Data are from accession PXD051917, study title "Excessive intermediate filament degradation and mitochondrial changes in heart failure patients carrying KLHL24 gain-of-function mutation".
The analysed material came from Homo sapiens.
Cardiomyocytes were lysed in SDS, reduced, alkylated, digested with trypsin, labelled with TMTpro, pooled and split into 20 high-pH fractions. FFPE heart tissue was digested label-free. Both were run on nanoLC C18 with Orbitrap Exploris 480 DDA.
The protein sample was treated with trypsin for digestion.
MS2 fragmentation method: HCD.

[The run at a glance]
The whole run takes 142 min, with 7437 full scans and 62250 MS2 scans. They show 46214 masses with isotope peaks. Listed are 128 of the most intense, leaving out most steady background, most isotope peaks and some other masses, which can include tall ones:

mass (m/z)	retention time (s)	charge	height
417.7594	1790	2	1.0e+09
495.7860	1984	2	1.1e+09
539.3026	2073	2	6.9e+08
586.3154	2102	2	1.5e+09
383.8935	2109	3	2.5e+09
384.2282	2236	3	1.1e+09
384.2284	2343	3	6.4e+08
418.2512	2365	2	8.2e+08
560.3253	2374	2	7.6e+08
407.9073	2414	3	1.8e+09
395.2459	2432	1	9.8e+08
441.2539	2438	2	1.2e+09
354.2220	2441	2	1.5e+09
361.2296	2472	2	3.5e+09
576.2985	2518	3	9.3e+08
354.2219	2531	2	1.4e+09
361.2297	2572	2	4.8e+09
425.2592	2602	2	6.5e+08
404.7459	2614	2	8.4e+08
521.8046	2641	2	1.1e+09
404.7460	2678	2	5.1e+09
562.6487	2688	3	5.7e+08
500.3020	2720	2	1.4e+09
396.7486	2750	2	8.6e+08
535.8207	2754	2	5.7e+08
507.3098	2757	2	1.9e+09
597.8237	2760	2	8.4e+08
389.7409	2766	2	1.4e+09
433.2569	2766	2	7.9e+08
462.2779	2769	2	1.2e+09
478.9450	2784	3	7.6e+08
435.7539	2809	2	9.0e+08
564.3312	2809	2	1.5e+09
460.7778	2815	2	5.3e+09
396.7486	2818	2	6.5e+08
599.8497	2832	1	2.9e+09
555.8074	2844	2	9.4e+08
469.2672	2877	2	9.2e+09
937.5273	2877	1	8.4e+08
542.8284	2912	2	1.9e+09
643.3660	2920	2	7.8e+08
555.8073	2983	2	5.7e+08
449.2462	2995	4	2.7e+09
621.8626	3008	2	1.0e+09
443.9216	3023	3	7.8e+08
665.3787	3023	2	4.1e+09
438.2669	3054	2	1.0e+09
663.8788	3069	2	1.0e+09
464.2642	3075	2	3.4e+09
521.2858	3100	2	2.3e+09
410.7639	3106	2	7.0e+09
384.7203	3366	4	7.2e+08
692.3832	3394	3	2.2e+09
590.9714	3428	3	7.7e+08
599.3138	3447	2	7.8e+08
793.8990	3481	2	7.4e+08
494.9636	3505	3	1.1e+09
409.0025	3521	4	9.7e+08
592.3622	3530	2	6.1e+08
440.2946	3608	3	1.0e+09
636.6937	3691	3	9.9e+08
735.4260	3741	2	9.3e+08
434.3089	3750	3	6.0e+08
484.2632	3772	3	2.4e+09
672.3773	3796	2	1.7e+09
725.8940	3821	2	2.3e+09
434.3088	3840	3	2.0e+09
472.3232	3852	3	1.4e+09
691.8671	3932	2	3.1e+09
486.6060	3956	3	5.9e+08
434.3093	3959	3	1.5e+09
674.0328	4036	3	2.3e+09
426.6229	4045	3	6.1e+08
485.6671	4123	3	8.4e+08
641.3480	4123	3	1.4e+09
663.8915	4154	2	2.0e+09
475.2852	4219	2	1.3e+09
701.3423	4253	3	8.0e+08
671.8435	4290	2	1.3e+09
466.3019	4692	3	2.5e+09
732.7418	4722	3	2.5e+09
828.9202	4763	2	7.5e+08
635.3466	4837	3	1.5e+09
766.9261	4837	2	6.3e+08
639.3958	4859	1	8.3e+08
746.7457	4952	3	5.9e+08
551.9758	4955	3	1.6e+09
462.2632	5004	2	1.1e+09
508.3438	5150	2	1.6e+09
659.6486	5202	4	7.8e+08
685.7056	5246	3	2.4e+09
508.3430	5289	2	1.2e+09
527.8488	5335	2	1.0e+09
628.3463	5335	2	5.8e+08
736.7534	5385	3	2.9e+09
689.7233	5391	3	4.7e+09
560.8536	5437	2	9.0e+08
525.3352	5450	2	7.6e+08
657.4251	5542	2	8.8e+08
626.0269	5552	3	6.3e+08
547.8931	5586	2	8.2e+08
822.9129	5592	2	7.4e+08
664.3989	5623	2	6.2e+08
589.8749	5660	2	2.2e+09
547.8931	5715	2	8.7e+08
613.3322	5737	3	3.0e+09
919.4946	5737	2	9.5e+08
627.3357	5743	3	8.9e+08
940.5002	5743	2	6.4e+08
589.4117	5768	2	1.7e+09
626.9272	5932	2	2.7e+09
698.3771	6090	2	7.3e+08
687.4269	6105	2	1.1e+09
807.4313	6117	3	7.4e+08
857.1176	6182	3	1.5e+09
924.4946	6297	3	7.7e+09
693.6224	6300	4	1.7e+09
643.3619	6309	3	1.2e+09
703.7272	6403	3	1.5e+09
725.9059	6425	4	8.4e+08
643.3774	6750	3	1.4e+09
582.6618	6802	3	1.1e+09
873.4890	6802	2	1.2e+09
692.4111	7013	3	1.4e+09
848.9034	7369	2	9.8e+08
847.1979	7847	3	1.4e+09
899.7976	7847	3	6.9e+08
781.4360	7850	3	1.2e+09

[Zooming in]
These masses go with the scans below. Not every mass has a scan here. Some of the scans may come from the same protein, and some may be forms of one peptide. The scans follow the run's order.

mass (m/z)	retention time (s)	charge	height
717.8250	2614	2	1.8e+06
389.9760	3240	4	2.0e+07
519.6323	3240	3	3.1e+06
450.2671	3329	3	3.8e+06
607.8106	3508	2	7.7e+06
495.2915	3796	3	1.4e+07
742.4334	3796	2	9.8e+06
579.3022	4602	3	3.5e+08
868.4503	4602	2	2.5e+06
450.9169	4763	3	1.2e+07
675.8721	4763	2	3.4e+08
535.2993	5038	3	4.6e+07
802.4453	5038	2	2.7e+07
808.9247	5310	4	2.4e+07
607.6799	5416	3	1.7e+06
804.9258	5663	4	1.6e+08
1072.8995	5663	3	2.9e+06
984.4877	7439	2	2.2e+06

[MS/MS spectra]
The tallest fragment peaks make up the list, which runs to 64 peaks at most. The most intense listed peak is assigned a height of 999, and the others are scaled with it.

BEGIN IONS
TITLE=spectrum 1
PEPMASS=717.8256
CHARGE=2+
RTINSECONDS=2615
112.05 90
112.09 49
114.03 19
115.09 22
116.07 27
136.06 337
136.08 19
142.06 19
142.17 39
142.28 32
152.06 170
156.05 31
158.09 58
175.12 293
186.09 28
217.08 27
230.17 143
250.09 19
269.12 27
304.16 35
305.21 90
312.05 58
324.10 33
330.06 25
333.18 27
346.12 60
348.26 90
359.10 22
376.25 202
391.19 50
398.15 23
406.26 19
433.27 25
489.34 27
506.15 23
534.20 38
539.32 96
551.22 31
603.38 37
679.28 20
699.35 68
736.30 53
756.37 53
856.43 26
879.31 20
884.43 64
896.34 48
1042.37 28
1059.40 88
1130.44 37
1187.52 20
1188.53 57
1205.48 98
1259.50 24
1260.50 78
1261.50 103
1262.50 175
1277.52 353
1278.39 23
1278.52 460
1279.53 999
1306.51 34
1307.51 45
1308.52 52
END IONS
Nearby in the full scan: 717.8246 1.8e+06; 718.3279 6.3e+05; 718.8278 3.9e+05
First choice: [TMTpro]-AYC[Carbamidomethyl]GQC[Carbamidomethyl]SER
Match probability: 0.99
Protein: Protein kinase C zeta type (PRKCZ, Q05513)
Fragment ions: y1 175.12; y2 304.16; y3 391.19; y4 551.22; y5 679.28; y6 736.30; y7 896.34; y8 1059.40; b1 376.25; b2 539.32; b3 699.35; b4 756.37; b5 884.43; y1-NH3 158.09; y4-NH3 534.20; y7-NH3 879.31; y8-NH3 1042.37; a1 348.26; a5 856.43; internal C[Carbamidomethyl]GQ 346.12; internal C[Carbamidomethyl]GQC[Carbamidomethyl] 506.15; imm. R-NH3 112.09; imm. Y 136.08; intact tag 305.21

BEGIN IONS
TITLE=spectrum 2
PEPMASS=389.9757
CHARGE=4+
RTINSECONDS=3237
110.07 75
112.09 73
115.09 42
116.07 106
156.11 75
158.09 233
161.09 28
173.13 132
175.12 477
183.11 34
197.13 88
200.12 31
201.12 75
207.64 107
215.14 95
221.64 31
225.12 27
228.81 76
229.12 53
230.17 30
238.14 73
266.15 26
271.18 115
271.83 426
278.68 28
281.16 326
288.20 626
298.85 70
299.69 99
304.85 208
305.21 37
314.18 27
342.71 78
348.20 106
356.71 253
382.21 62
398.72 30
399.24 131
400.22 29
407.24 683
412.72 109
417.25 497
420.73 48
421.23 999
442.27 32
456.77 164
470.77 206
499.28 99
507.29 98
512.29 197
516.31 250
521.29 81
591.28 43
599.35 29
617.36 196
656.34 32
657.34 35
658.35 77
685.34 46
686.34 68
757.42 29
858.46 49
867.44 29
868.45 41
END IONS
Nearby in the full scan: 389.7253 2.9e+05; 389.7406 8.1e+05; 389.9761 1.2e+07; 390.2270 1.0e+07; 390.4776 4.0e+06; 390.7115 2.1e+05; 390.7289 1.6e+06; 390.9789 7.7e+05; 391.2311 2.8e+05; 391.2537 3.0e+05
First choice: [TMTpro]-HRNEVTVELR
Match probability: 0.99
Protein: Importin subunit alpha-4 (KPNA3, O00505)
Fragment ions: y1 175.12; y2 288.20; y3 417.25; y4 516.31; y5 617.36; b1 442.27; b1^2 221.64; b2^2 299.69; b3^2 356.71; b3^3 238.14; b4^2 421.23; b4^3 281.16; b5^2 470.77; b5^3 314.18; b6^2 521.29; y1-NH3 158.09; y2-NH3 271.18; y3-H2O 399.24; y3-NH3 400.22; y3-H2O^2 200.12; y5-H2O 599.35; b3-NH3^2 348.20; b4-NH3^2 412.72; b6-H2O^2 512.29; internal VT-CO 173.13; internal VT-H2O 183.11; internal VT 201.12; internal EV 229.12; imm. H 110.07; imm. R-NH3 112.09; intact tag 305.21

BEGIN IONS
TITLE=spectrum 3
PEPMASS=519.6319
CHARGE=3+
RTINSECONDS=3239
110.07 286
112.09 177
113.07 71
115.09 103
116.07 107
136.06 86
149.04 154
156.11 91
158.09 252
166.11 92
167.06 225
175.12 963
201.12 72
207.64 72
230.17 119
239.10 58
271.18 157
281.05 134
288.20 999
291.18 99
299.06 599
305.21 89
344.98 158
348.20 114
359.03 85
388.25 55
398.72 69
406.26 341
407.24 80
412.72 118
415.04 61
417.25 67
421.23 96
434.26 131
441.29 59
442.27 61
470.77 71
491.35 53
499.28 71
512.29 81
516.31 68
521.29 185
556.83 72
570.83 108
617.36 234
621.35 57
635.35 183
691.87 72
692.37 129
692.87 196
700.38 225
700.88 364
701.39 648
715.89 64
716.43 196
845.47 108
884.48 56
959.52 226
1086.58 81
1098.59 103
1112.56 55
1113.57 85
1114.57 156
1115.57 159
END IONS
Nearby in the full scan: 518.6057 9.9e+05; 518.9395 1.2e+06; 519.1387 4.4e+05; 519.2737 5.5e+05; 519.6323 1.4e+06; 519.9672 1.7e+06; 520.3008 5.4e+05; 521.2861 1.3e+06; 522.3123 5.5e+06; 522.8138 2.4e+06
The same neutral mass as scan 2, in a different charge state and at about the same time. The peaks in common include that scan's b4^2, b5^2, b6^2, y1, y2, y3, y4 and y5.
First choice: [TMTpro]-HRNEVTVELR
Match probability: 0.99
Protein: Importin subunit alpha-4 (KPNA3, O00505)
Fragment ions: y1 175.12; y2 288.20; y3 417.25; y4 516.31; y5 617.36; y6 716.43; y7 845.47; y8 959.52; b1 442.27; b4^2 421.23; b5^2 470.77; b6^2 521.29; b7^2 570.83; b8^2 635.35; y1-NH3 158.09; y2-NH3 271.18; y9-NH3 1098.59; b2-NH3^2 291.18; b3-NH3^2 348.20; b4-NH3^2 412.72; b6-H2O^2 512.29; internal VT 201.12; imm. H 110.07; imm. R-NH3 112.09; intact tag 305.21

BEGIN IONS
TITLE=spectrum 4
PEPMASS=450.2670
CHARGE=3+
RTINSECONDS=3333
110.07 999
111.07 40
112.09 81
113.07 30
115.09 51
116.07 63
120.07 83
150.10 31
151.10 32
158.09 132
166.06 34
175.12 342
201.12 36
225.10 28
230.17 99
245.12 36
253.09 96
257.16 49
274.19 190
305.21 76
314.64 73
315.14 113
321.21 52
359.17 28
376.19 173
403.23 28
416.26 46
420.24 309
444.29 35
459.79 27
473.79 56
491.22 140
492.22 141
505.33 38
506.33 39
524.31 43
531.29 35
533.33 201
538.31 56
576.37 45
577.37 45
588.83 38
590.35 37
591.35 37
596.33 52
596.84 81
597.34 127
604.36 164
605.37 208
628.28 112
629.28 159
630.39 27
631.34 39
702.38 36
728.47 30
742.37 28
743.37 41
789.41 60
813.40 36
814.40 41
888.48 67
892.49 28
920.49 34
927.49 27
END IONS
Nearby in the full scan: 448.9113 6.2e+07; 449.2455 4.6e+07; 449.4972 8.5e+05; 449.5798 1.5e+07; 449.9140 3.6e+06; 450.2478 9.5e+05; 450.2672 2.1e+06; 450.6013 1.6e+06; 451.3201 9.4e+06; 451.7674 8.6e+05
First choice: [TMTpro]-RVSAVEEVR
Match probability: 0.99
Protein: ADP-ribosylation factor-binding protein GGA2 (GGA2, Q9UJY4)
Fragment ions: y1 175.12; y2 274.19; y3 403.23; y5 631.34; y6 702.38; y7 789.41; y8 888.48; b6^2 473.79; b7^2 538.31; y1-NH3 158.09; y2-NH3 257.16; b3-NH3 630.39; imm. R-NH3 112.09; intact tag 305.21
Looks chimeric with: [TMTpro]-DLAIHDNSR/3 at m/z 448.91, with y3 376.19; y4 491.22; b2 533.33; b3 604.36; y5 628.28

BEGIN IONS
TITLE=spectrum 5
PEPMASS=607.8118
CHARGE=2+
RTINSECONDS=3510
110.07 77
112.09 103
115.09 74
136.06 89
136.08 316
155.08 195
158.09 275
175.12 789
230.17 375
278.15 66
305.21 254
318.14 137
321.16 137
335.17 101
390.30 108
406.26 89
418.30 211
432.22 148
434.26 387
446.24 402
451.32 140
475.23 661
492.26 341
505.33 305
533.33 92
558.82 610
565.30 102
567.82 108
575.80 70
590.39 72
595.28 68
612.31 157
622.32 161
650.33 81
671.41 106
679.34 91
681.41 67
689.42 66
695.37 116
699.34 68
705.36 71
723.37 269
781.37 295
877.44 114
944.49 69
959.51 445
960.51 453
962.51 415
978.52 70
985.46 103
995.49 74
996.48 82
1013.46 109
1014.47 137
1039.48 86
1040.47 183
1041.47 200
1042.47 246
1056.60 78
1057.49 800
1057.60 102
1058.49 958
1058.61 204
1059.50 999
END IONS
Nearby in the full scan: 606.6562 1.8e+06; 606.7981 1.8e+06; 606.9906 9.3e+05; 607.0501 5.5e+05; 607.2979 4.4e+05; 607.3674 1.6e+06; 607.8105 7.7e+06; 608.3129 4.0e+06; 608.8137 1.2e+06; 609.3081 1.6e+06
First choice: [TMTpro]-EMGTPGYR
Match probability: 0.99
Protein: Ribosomal protein uL30-like (RPL7L1, Q6DKI1)
Fragment ions: y1 175.12; y4 492.26; y6 650.33; y7 781.37; b1 434.26; b2 565.30; b3 622.32; b4 723.37; b6 877.44; y1-NH3 158.09; y2-NH3 321.16; y4-NH3 475.23; b4-H2O 705.36; a1 406.26; a4 695.37; internal PGY 318.14; imm. R-NH3 112.09; imm. Y 136.08; intact tag 305.21

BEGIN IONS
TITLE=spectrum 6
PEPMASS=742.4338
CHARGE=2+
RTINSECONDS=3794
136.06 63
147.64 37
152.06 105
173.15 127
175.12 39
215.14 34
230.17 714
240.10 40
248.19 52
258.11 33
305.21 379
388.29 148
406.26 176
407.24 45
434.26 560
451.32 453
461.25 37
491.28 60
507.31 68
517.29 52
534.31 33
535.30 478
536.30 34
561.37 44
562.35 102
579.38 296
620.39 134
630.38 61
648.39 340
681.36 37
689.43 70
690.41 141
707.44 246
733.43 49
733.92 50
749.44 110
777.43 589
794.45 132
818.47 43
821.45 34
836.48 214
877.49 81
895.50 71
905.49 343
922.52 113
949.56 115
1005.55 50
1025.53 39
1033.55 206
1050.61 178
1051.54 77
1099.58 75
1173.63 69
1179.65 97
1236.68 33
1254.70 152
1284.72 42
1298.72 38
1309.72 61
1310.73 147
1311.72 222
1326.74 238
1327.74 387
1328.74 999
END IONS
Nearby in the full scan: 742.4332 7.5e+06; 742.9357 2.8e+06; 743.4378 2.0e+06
First choice: [TMTpro]-ETLEQQK[TMTpro]
Match probability: 0.99
Protein: Coatomer subunit alpha (COPA, P53621)
Fragment ions: y1 451.32; y2 579.38; y3 707.44; y4 836.48; y5 949.56; y6 1050.61; b1 434.26; b2 535.30; b3 648.39; b4 777.43; b5 905.49; b6 1033.55; y2-H2O 561.37; y2-NH3 562.35; y3-H2O 689.43; y3-NH3 690.41; y4-H2O 818.47; b2-H2O 517.29; b3-H2O 630.38; a1 406.26; a2 507.31; a3 620.39; a4 749.44; a5 877.49; a6 1005.55; precursor-H2O^2 733.43; precursor-NH3^2 733.92; internal TL 215.14; internal EQ-H2O 240.10; internal EQ 258.11; intact tag 305.21

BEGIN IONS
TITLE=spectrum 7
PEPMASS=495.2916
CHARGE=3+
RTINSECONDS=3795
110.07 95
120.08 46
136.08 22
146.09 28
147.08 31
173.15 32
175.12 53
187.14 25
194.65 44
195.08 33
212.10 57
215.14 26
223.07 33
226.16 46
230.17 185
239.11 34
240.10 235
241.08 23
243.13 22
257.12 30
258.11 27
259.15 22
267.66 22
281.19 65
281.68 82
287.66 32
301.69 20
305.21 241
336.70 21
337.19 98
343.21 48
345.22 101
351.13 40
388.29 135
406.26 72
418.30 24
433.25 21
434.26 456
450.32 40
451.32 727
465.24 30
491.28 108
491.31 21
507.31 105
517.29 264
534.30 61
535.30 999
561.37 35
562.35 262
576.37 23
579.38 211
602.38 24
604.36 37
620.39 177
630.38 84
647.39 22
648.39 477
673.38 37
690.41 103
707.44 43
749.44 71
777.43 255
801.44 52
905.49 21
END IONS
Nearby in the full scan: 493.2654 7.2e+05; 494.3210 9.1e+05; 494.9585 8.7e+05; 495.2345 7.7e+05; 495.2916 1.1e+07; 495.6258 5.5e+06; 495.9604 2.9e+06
Same neutral mass as scan 6, in a different charge state and at about the same time. Shared peaks include scan 6's b1, b2, b3, b4, b5, y1, y2 and y3.
First choice: [TMTpro]-ETLEQQK[TMTpro]
Match probability: 0.98
Protein: Coatomer subunit alpha (COPA, P53621)
Fragment ions: y1 451.32; y1^2 226.16; y2 579.38; y3 707.44; b1 434.26; b2 535.30; b3 648.39; b4 777.43; b5 905.49; y2-H2O 561.37; y2-NH3 562.35; y2-NH3^2 281.68; y3-NH3 690.41; b2-H2O 517.29; b3-H2O 630.38; a1 406.26; a2 507.31; a3 620.39; a4 749.44; internal TL-CO 187.14; internal TL 215.14; internal EQ-H2O 240.10; internal LE 243.13; internal QQ 257.12; internal EQ 258.11; intact tag 305.21

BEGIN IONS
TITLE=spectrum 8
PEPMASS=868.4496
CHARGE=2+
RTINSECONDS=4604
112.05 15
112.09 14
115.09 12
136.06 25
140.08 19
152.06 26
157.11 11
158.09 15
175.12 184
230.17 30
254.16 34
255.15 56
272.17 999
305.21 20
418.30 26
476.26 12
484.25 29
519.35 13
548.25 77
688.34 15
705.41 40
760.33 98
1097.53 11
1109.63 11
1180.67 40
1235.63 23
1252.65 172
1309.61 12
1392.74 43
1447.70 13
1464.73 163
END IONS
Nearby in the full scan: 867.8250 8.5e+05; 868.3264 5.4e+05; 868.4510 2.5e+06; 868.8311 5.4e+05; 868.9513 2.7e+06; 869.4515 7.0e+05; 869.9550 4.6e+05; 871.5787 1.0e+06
First choice: [TMTpro]-LTADFREDPDPR
Match probability: 0.99
Protein: Aspartate aminotransferase, cytoplasmic (GOT1, P17174)
Fragment ions: y1 175.12; y2 272.17; y4 484.25; b1 418.30; b2 519.35; b4 705.41; b8 1252.65; b10 1464.73; y1-H2O 157.11; y1-NH3 158.09; y2-H2O 254.16; y2-NH3 255.15; b8-NH3 1235.63; b10-NH3 1447.70; internal DFRE 548.25; imm. R-NH3 112.09; intact tag 305.21

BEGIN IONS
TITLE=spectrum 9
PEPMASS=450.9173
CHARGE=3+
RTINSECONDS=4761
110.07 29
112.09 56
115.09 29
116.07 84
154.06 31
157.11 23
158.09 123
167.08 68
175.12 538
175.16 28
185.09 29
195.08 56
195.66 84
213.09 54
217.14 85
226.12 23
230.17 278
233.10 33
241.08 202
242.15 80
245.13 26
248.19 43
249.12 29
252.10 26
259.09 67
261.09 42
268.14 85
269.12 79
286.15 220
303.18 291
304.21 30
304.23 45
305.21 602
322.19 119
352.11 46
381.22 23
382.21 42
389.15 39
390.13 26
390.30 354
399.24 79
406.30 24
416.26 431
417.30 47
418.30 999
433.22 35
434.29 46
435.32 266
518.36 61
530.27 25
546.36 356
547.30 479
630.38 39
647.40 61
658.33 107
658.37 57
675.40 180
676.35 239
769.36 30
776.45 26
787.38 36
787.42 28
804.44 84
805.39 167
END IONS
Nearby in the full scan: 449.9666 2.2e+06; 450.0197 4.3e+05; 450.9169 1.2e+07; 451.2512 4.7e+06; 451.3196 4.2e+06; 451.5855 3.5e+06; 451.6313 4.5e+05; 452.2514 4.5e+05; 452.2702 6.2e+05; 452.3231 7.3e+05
First choice: [TMTpro]-LQEEMLQR
Match probability: 0.99
Protein: Vimentin (VIM, P08670)
Fragment ions: y1 175.12; y2 303.18; y3 416.26; y4 547.30; y5 676.35; y5^3 226.12; y6 805.39; b1 418.30; b2 546.36; b3 675.40; b4 804.44; y1-H2O 157.11; y1-NH3 158.09; y2-NH3 286.15; y3-NH3 399.24; y4-NH3 530.27; y5-H2O 658.33; y6-H2O 787.38; b3-NH3 658.37; b4-NH3 787.42; a1 390.30; a2 518.36; a3 647.40; a4 776.45; internal ML-CO 217.14; internal EM-CO 233.10; internal EE-H2O 241.08; internal LQ 242.15; internal ML 245.13; internal EE 259.09; internal EM 261.09; internal EEM 390.13; imm. R-NH3 112.09; intact tag 305.21

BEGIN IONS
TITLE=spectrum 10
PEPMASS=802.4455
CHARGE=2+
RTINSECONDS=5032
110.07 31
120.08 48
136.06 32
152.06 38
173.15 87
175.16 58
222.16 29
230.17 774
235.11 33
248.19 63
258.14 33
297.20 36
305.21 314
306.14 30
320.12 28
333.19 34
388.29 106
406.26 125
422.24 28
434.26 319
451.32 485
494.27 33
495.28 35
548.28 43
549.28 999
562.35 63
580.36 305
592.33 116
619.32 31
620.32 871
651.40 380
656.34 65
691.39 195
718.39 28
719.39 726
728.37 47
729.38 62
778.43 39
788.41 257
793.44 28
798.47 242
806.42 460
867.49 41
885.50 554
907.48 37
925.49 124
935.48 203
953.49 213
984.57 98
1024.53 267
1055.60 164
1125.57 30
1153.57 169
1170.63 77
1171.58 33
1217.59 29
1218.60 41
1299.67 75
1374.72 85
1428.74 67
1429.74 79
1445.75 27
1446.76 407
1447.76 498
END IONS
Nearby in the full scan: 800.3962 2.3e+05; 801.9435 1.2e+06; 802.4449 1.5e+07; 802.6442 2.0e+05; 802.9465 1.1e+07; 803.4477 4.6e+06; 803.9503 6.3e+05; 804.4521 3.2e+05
First choice: [TMTpro]-EDAVSFAEK[TMTpro]
Match probability: 0.99
Protein: NADH dehydrogenase [ubiquinone] iron-sulfur protein 4, mitochondrial (NDUFS4, O43181)
Fragment ions: y1 451.32; y2 580.36; y3 651.40; y4 798.47; y5 885.50; y6 984.57; y7 1055.60; y8 1170.63; b1 434.26; b2 549.28; b3 620.32; b4 719.39; b5 806.42; b6 953.49; b7 1024.53; b8 1153.57; y2-H2O 562.35; y5-H2O 867.49; b5-H2O 788.41; b6-H2O 935.48; a1 406.26; a3 592.33; a4 691.39; a5 778.43; a6 925.49; a8 1125.57; precursor-H2O^2 793.44; internal SF 235.11; internal AVS 258.14; internal SFA 306.14; imm. F 120.08; intact tag 305.21

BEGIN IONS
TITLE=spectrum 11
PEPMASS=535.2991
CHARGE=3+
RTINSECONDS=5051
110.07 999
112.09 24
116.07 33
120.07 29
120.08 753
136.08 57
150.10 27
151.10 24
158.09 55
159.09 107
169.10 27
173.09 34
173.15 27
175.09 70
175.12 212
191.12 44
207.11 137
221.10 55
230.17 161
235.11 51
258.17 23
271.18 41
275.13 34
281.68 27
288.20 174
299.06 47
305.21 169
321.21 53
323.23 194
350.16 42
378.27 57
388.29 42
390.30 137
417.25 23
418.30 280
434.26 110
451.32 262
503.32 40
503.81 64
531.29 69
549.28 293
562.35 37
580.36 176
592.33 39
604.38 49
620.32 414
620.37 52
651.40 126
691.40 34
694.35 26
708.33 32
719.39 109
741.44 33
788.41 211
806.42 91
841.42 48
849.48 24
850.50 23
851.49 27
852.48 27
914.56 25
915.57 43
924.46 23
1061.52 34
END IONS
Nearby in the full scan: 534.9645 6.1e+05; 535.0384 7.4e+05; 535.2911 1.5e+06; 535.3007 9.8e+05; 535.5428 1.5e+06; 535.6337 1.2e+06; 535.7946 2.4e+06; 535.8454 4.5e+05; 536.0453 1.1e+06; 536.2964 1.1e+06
Same neutral mass as scan 10, in a different charge state and at about the same time. Recurring here: scan 10's b1, b2, b3, b4, b5, y1, y2 and y3.
First choice: [TMTpro]-EDAVSFAEK[TMTpro]
Match probability: 0.99
Protein: NADH dehydrogenase [ubiquinone] iron-sulfur protein 4, mitochondrial (NDUFS4, O43181)
Fragment ions: y1 451.32; y2 580.36; y3 651.40; b1 434.26; b2 549.28; b3 620.32; b4 719.39; b5 806.42; y2-H2O 562.35; y2-H2O^2 281.68; b5-H2O 788.41; a3 592.33; a4 691.40; imm. F 120.08; intact tag 305.21

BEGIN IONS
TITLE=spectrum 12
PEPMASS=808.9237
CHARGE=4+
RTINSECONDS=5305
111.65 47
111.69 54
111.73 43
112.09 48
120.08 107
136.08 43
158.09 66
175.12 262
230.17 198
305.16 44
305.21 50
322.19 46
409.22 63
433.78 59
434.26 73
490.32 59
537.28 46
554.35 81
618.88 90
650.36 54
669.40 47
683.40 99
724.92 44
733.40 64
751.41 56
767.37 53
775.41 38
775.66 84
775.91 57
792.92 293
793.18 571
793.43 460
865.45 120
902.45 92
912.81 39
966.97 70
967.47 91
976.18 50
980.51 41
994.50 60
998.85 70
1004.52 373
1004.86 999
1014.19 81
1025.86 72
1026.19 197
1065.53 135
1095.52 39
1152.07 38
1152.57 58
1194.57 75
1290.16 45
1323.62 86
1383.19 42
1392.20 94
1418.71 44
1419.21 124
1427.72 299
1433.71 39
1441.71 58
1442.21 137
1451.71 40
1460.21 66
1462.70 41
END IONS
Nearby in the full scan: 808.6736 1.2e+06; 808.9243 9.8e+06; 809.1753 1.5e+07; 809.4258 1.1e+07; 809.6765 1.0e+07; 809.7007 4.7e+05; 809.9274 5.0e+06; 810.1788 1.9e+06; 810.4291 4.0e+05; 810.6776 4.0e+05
First choice: [TMTpro]-EK[TMTpro]LQEEM[Oxidation]LQREEAENTLQSFR
Match probability: 0.99
Protein: Vimentin (VIM, P08670)
Fragment ions: y1 175.12; y2 322.19; y3 409.22; y4 537.28; y5 650.36; y6 751.41; y7 865.45; y8 994.50; y9 1065.53; y10 1194.57; y11 1323.62; b1 434.26; b2^2 433.78; b3^2 490.32; b4^2 554.35; b5^2 618.88; b6^2 683.40; y1-NH3 158.09; y2-NH3 305.16; y6-H2O 733.40; y12-NH3 1462.70; precursor-CH4SO^4 792.92; imm. R-NH3 112.09; imm. F 120.08; intact tag 305.21; precursor-CH4SO^4 isotope 793.18; precursor-CH4SO^4 2nd isotope 793.43

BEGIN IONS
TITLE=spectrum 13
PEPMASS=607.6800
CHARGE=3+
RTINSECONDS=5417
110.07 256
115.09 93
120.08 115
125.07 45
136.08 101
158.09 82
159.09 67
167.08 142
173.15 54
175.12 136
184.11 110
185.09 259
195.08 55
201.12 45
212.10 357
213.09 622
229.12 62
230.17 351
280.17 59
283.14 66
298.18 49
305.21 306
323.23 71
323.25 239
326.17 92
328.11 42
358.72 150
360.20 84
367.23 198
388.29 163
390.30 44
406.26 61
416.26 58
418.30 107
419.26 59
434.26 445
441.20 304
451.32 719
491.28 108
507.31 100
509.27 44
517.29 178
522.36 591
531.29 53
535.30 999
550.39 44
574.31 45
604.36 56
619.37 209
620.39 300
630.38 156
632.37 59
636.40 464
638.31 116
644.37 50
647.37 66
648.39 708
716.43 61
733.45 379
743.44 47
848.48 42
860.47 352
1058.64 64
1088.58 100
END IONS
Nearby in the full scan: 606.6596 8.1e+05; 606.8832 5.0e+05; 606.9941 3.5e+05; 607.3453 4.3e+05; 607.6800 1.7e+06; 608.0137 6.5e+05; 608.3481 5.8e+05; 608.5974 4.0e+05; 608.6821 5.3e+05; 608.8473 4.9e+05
First choice: [TMTpro]-ETIPDIDPNAK[TMTpro]
Match probability: 0.99
Protein: Coatomer subunit alpha (COPA, P53621)
Fragment ions: y1 451.32; y2 522.36; y3 636.40; y4 733.45; y4^2 367.23; y5 848.48; b1 434.26; b2 535.30; b3 648.39; b5 860.47; b7 1088.58; y3-NH3 619.37; y4-NH3 716.43; y4-NH3^2 358.72; b2-H2O 517.29; b3-H2O 630.38; a1 406.26; a2 507.31; a3 620.39; internal PN-CO 184.11; internal PD-CO 185.09; internal DI-CO 201.12; internal PN 212.10; internal PD 213.09; internal DI 229.12; internal PNA 283.14; internal IPD 326.17; internal PDID 441.20; intact tag 305.21

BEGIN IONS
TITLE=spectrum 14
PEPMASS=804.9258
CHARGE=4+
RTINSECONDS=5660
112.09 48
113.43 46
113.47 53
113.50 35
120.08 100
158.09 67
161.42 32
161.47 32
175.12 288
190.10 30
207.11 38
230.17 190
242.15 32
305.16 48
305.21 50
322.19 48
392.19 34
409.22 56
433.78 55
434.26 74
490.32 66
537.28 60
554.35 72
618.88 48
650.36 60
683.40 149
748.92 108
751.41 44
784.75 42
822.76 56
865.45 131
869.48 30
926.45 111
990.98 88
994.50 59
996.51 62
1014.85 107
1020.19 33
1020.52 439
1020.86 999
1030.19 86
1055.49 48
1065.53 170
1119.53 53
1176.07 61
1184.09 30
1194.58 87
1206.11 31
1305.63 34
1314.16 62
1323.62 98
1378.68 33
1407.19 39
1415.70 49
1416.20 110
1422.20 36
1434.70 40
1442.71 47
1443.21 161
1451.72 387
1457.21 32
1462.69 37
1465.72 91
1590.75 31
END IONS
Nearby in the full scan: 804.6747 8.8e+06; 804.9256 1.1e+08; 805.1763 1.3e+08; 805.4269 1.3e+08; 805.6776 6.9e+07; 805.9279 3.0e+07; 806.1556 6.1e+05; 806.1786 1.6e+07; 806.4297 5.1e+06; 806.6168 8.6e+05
Relative to scan 12, the neutral mass is about 15.99 Da lighter. Recurring here: that scan's y4, y5, y6, y7, y8, y9, y10 and y11.
First choice: [TMTpro]-EK[TMTpro]LQEEMLQREEAENTLQSFR
Match probability: 0.99
Protein: Vimentin (VIM, P08670)
Fragment ions: y1 175.12; y2 322.19; y3 409.22; y4 537.28; y5 650.36; y6 751.41; y7 865.45; y8 994.50; y9 1065.53; y10 1194.58; y11 1323.62; y15^2 926.45; y16^2 990.98; y17^2 1055.49; y18^2 1119.53; y19^2 1176.07; b1 434.26; b2^2 433.78; b3^2 490.32; b4^2 554.35; b5^2 618.88; b6^2 683.40; b7^2 748.92; b9^2 869.48; b14^3 784.75; b15^3 822.76; y1-NH3 158.09; y2-NH3 305.16; y3-NH3 392.19; y12-NH3 1462.69; y13-NH3 1590.75; internal LQ 242.15; imm. R-NH3 112.09; imm. F 120.08; intact tag 305.21

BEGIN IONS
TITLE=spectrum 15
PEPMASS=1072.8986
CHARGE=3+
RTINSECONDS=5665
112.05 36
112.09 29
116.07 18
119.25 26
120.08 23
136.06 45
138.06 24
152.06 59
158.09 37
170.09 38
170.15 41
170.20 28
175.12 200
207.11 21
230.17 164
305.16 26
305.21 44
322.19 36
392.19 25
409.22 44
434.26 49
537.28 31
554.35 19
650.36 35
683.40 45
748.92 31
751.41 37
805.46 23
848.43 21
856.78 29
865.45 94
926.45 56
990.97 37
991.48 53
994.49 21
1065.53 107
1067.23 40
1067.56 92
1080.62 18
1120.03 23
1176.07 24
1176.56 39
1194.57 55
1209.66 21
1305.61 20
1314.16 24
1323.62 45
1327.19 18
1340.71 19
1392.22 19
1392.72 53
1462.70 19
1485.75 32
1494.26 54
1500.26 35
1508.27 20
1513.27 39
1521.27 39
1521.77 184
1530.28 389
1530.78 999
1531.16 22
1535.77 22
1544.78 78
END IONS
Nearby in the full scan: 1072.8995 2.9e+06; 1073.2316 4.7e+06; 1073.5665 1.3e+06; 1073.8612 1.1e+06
The same neutral mass as scan 14, at another charge and at about the same time. Shared peaks include scan 14's y7, y8, y9, y10, y11, y15^2, y16^2 and y19^2.
First choice: [TMTpro]-EK[TMTpro]LQEEMLQREEAENTLQSFR
Match probability: 0.99
Protein: Vimentin (VIM, P08670)
Fragment ions: y1 175.12; y2 322.19; y3 409.22; y4 537.28; y5 650.36; y6 751.41; y7 865.45; y8 994.49; y9 1065.53; y10 1194.57; y11 1323.62; y15^2 926.45; y16^2 990.97; y19^2 1176.07; y20^2 1392.22; b1 434.26; b4^2 554.35; b6^2 683.40; b7^2 748.92; b8^2 805.46; b17^2 1340.71; y1-NH3 158.09; y2-NH3 305.16; y3-NH3 392.19; y7-NH3 848.43; y10-H2O 1176.56; y11-H2O 1305.61; y12-NH3 1462.70; b20-NH3^2 1513.27; precursor-NH3^3 1067.23; imm. R-NH3 112.09; imm. F 120.08; intact tag 305.21; y16^2 isotope 991.48; precursor-NH3^3 isotope 1067.56; y20^2 isotope 1392.72

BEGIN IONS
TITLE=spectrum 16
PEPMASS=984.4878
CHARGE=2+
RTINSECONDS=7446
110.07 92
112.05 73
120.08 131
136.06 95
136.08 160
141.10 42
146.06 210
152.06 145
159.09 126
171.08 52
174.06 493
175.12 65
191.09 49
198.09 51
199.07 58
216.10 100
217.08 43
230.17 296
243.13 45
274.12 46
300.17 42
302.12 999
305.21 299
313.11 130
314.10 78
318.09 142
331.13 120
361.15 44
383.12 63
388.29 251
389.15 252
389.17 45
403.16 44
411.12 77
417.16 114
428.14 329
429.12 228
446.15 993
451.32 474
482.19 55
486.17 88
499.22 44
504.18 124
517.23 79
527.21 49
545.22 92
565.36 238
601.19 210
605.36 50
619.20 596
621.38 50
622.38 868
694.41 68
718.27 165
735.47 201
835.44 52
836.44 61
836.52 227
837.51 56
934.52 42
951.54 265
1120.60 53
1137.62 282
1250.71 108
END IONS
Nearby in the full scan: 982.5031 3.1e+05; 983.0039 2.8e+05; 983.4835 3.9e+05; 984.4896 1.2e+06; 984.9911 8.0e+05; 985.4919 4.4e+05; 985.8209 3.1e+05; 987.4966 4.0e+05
First choice: [Acetyl]-MQSDDVIWDTLGNK[TMTpro]
Match probability: 0.99
Protein: Protein MAK16 homolog (MAK16, Q9BXY0)
Fragment ions: y1 451.32; y2 565.36; y3 622.38; y4 735.47; y5 836.52; y6 951.54; y7 1137.62; y8 1250.71; b1 174.06; b2 302.12; b3 389.15; b4 504.18; b5 619.20; b6 718.27; y3-NH3 605.36; y6-NH3 934.52; y7-NH3 1120.60; b4-H2O 486.17; b5-H2O 601.19; a1 146.06; a2 274.12; a3 361.15; internal QS-H2O 198.09; internal DT-H2O 199.07; internal QS 216.10; internal DT 217.08; internal IW 300.17; internal QSD-H2O 313.11; internal SDD 318.09; internal QSD 331.13; internal WDT 403.16; internal SDDV 417.16; internal QSDD 446.15; imm. W 159.09; intact tag 305.21

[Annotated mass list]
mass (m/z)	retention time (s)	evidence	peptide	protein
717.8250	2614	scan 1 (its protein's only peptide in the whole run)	[TMTpro]-AYC[Carbamidomethyl]GQC[Carbamidomethyl]SER	PRKCZ (rests on one peptide)
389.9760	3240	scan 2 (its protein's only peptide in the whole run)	[TMTpro]-HRNEVTVELR	KPNA3 (rests on one peptide)
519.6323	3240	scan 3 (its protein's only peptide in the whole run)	[TMTpro]-HRNEVTVELR	KPNA3 (rests on one peptide)
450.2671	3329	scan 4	[TMTpro]-RVSAVEEVR	GGA2
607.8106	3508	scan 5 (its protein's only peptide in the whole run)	[TMTpro]-EMGTPGYR	RPL7L1 (rests on one peptide)
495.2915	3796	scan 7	[TMTpro]-ETLEQQK[TMTpro]	COPA
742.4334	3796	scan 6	[TMTpro]-ETLEQQK[TMTpro]	COPA
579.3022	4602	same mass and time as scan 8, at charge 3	[TMTpro]-LTADFREDPDPR	GOT1
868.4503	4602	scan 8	[TMTpro]-LTADFREDPDPR	GOT1
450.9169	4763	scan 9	[TMTpro]-LQEEMLQR	VIM
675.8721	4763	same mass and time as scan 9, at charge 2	[TMTpro]-LQEEMLQR	VIM
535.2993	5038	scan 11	[TMTpro]-EDAVSFAEK[TMTpro]	NDUFS4
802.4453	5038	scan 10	[TMTpro]-EDAVSFAEK[TMTpro]	NDUFS4
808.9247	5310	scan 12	[TMTpro]-EK[TMTpro]LQEEM[Oxidation]LQREEAENTLQSFR	VIM
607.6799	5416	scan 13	[TMTpro]-ETIPDIDPNAK[TMTpro]	COPA
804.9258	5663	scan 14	[TMTpro]-EK[TMTpro]LQEEMLQREEAENTLQSFR	VIM
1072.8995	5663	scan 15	[TMTpro]-EK[TMTpro]LQEEMLQREEAENTLQSFR	VIM
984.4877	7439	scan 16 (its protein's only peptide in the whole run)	[Acetyl]-MQSDDVIWDTLGNK[TMTpro]	MAK16 (rests on one peptide)

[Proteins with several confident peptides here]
- Scans 6, 7 and 13: 2 peptides of Coatomer subunit alpha (COPA, P53621). These scans cover residues 783-793 and 1076-1082 of its 1224 residues.
- Scans 9, 12, 14 and 15: 2 peptides of Vimentin (VIM, P08670). These scans cover residues 187-207 of its 466 residues.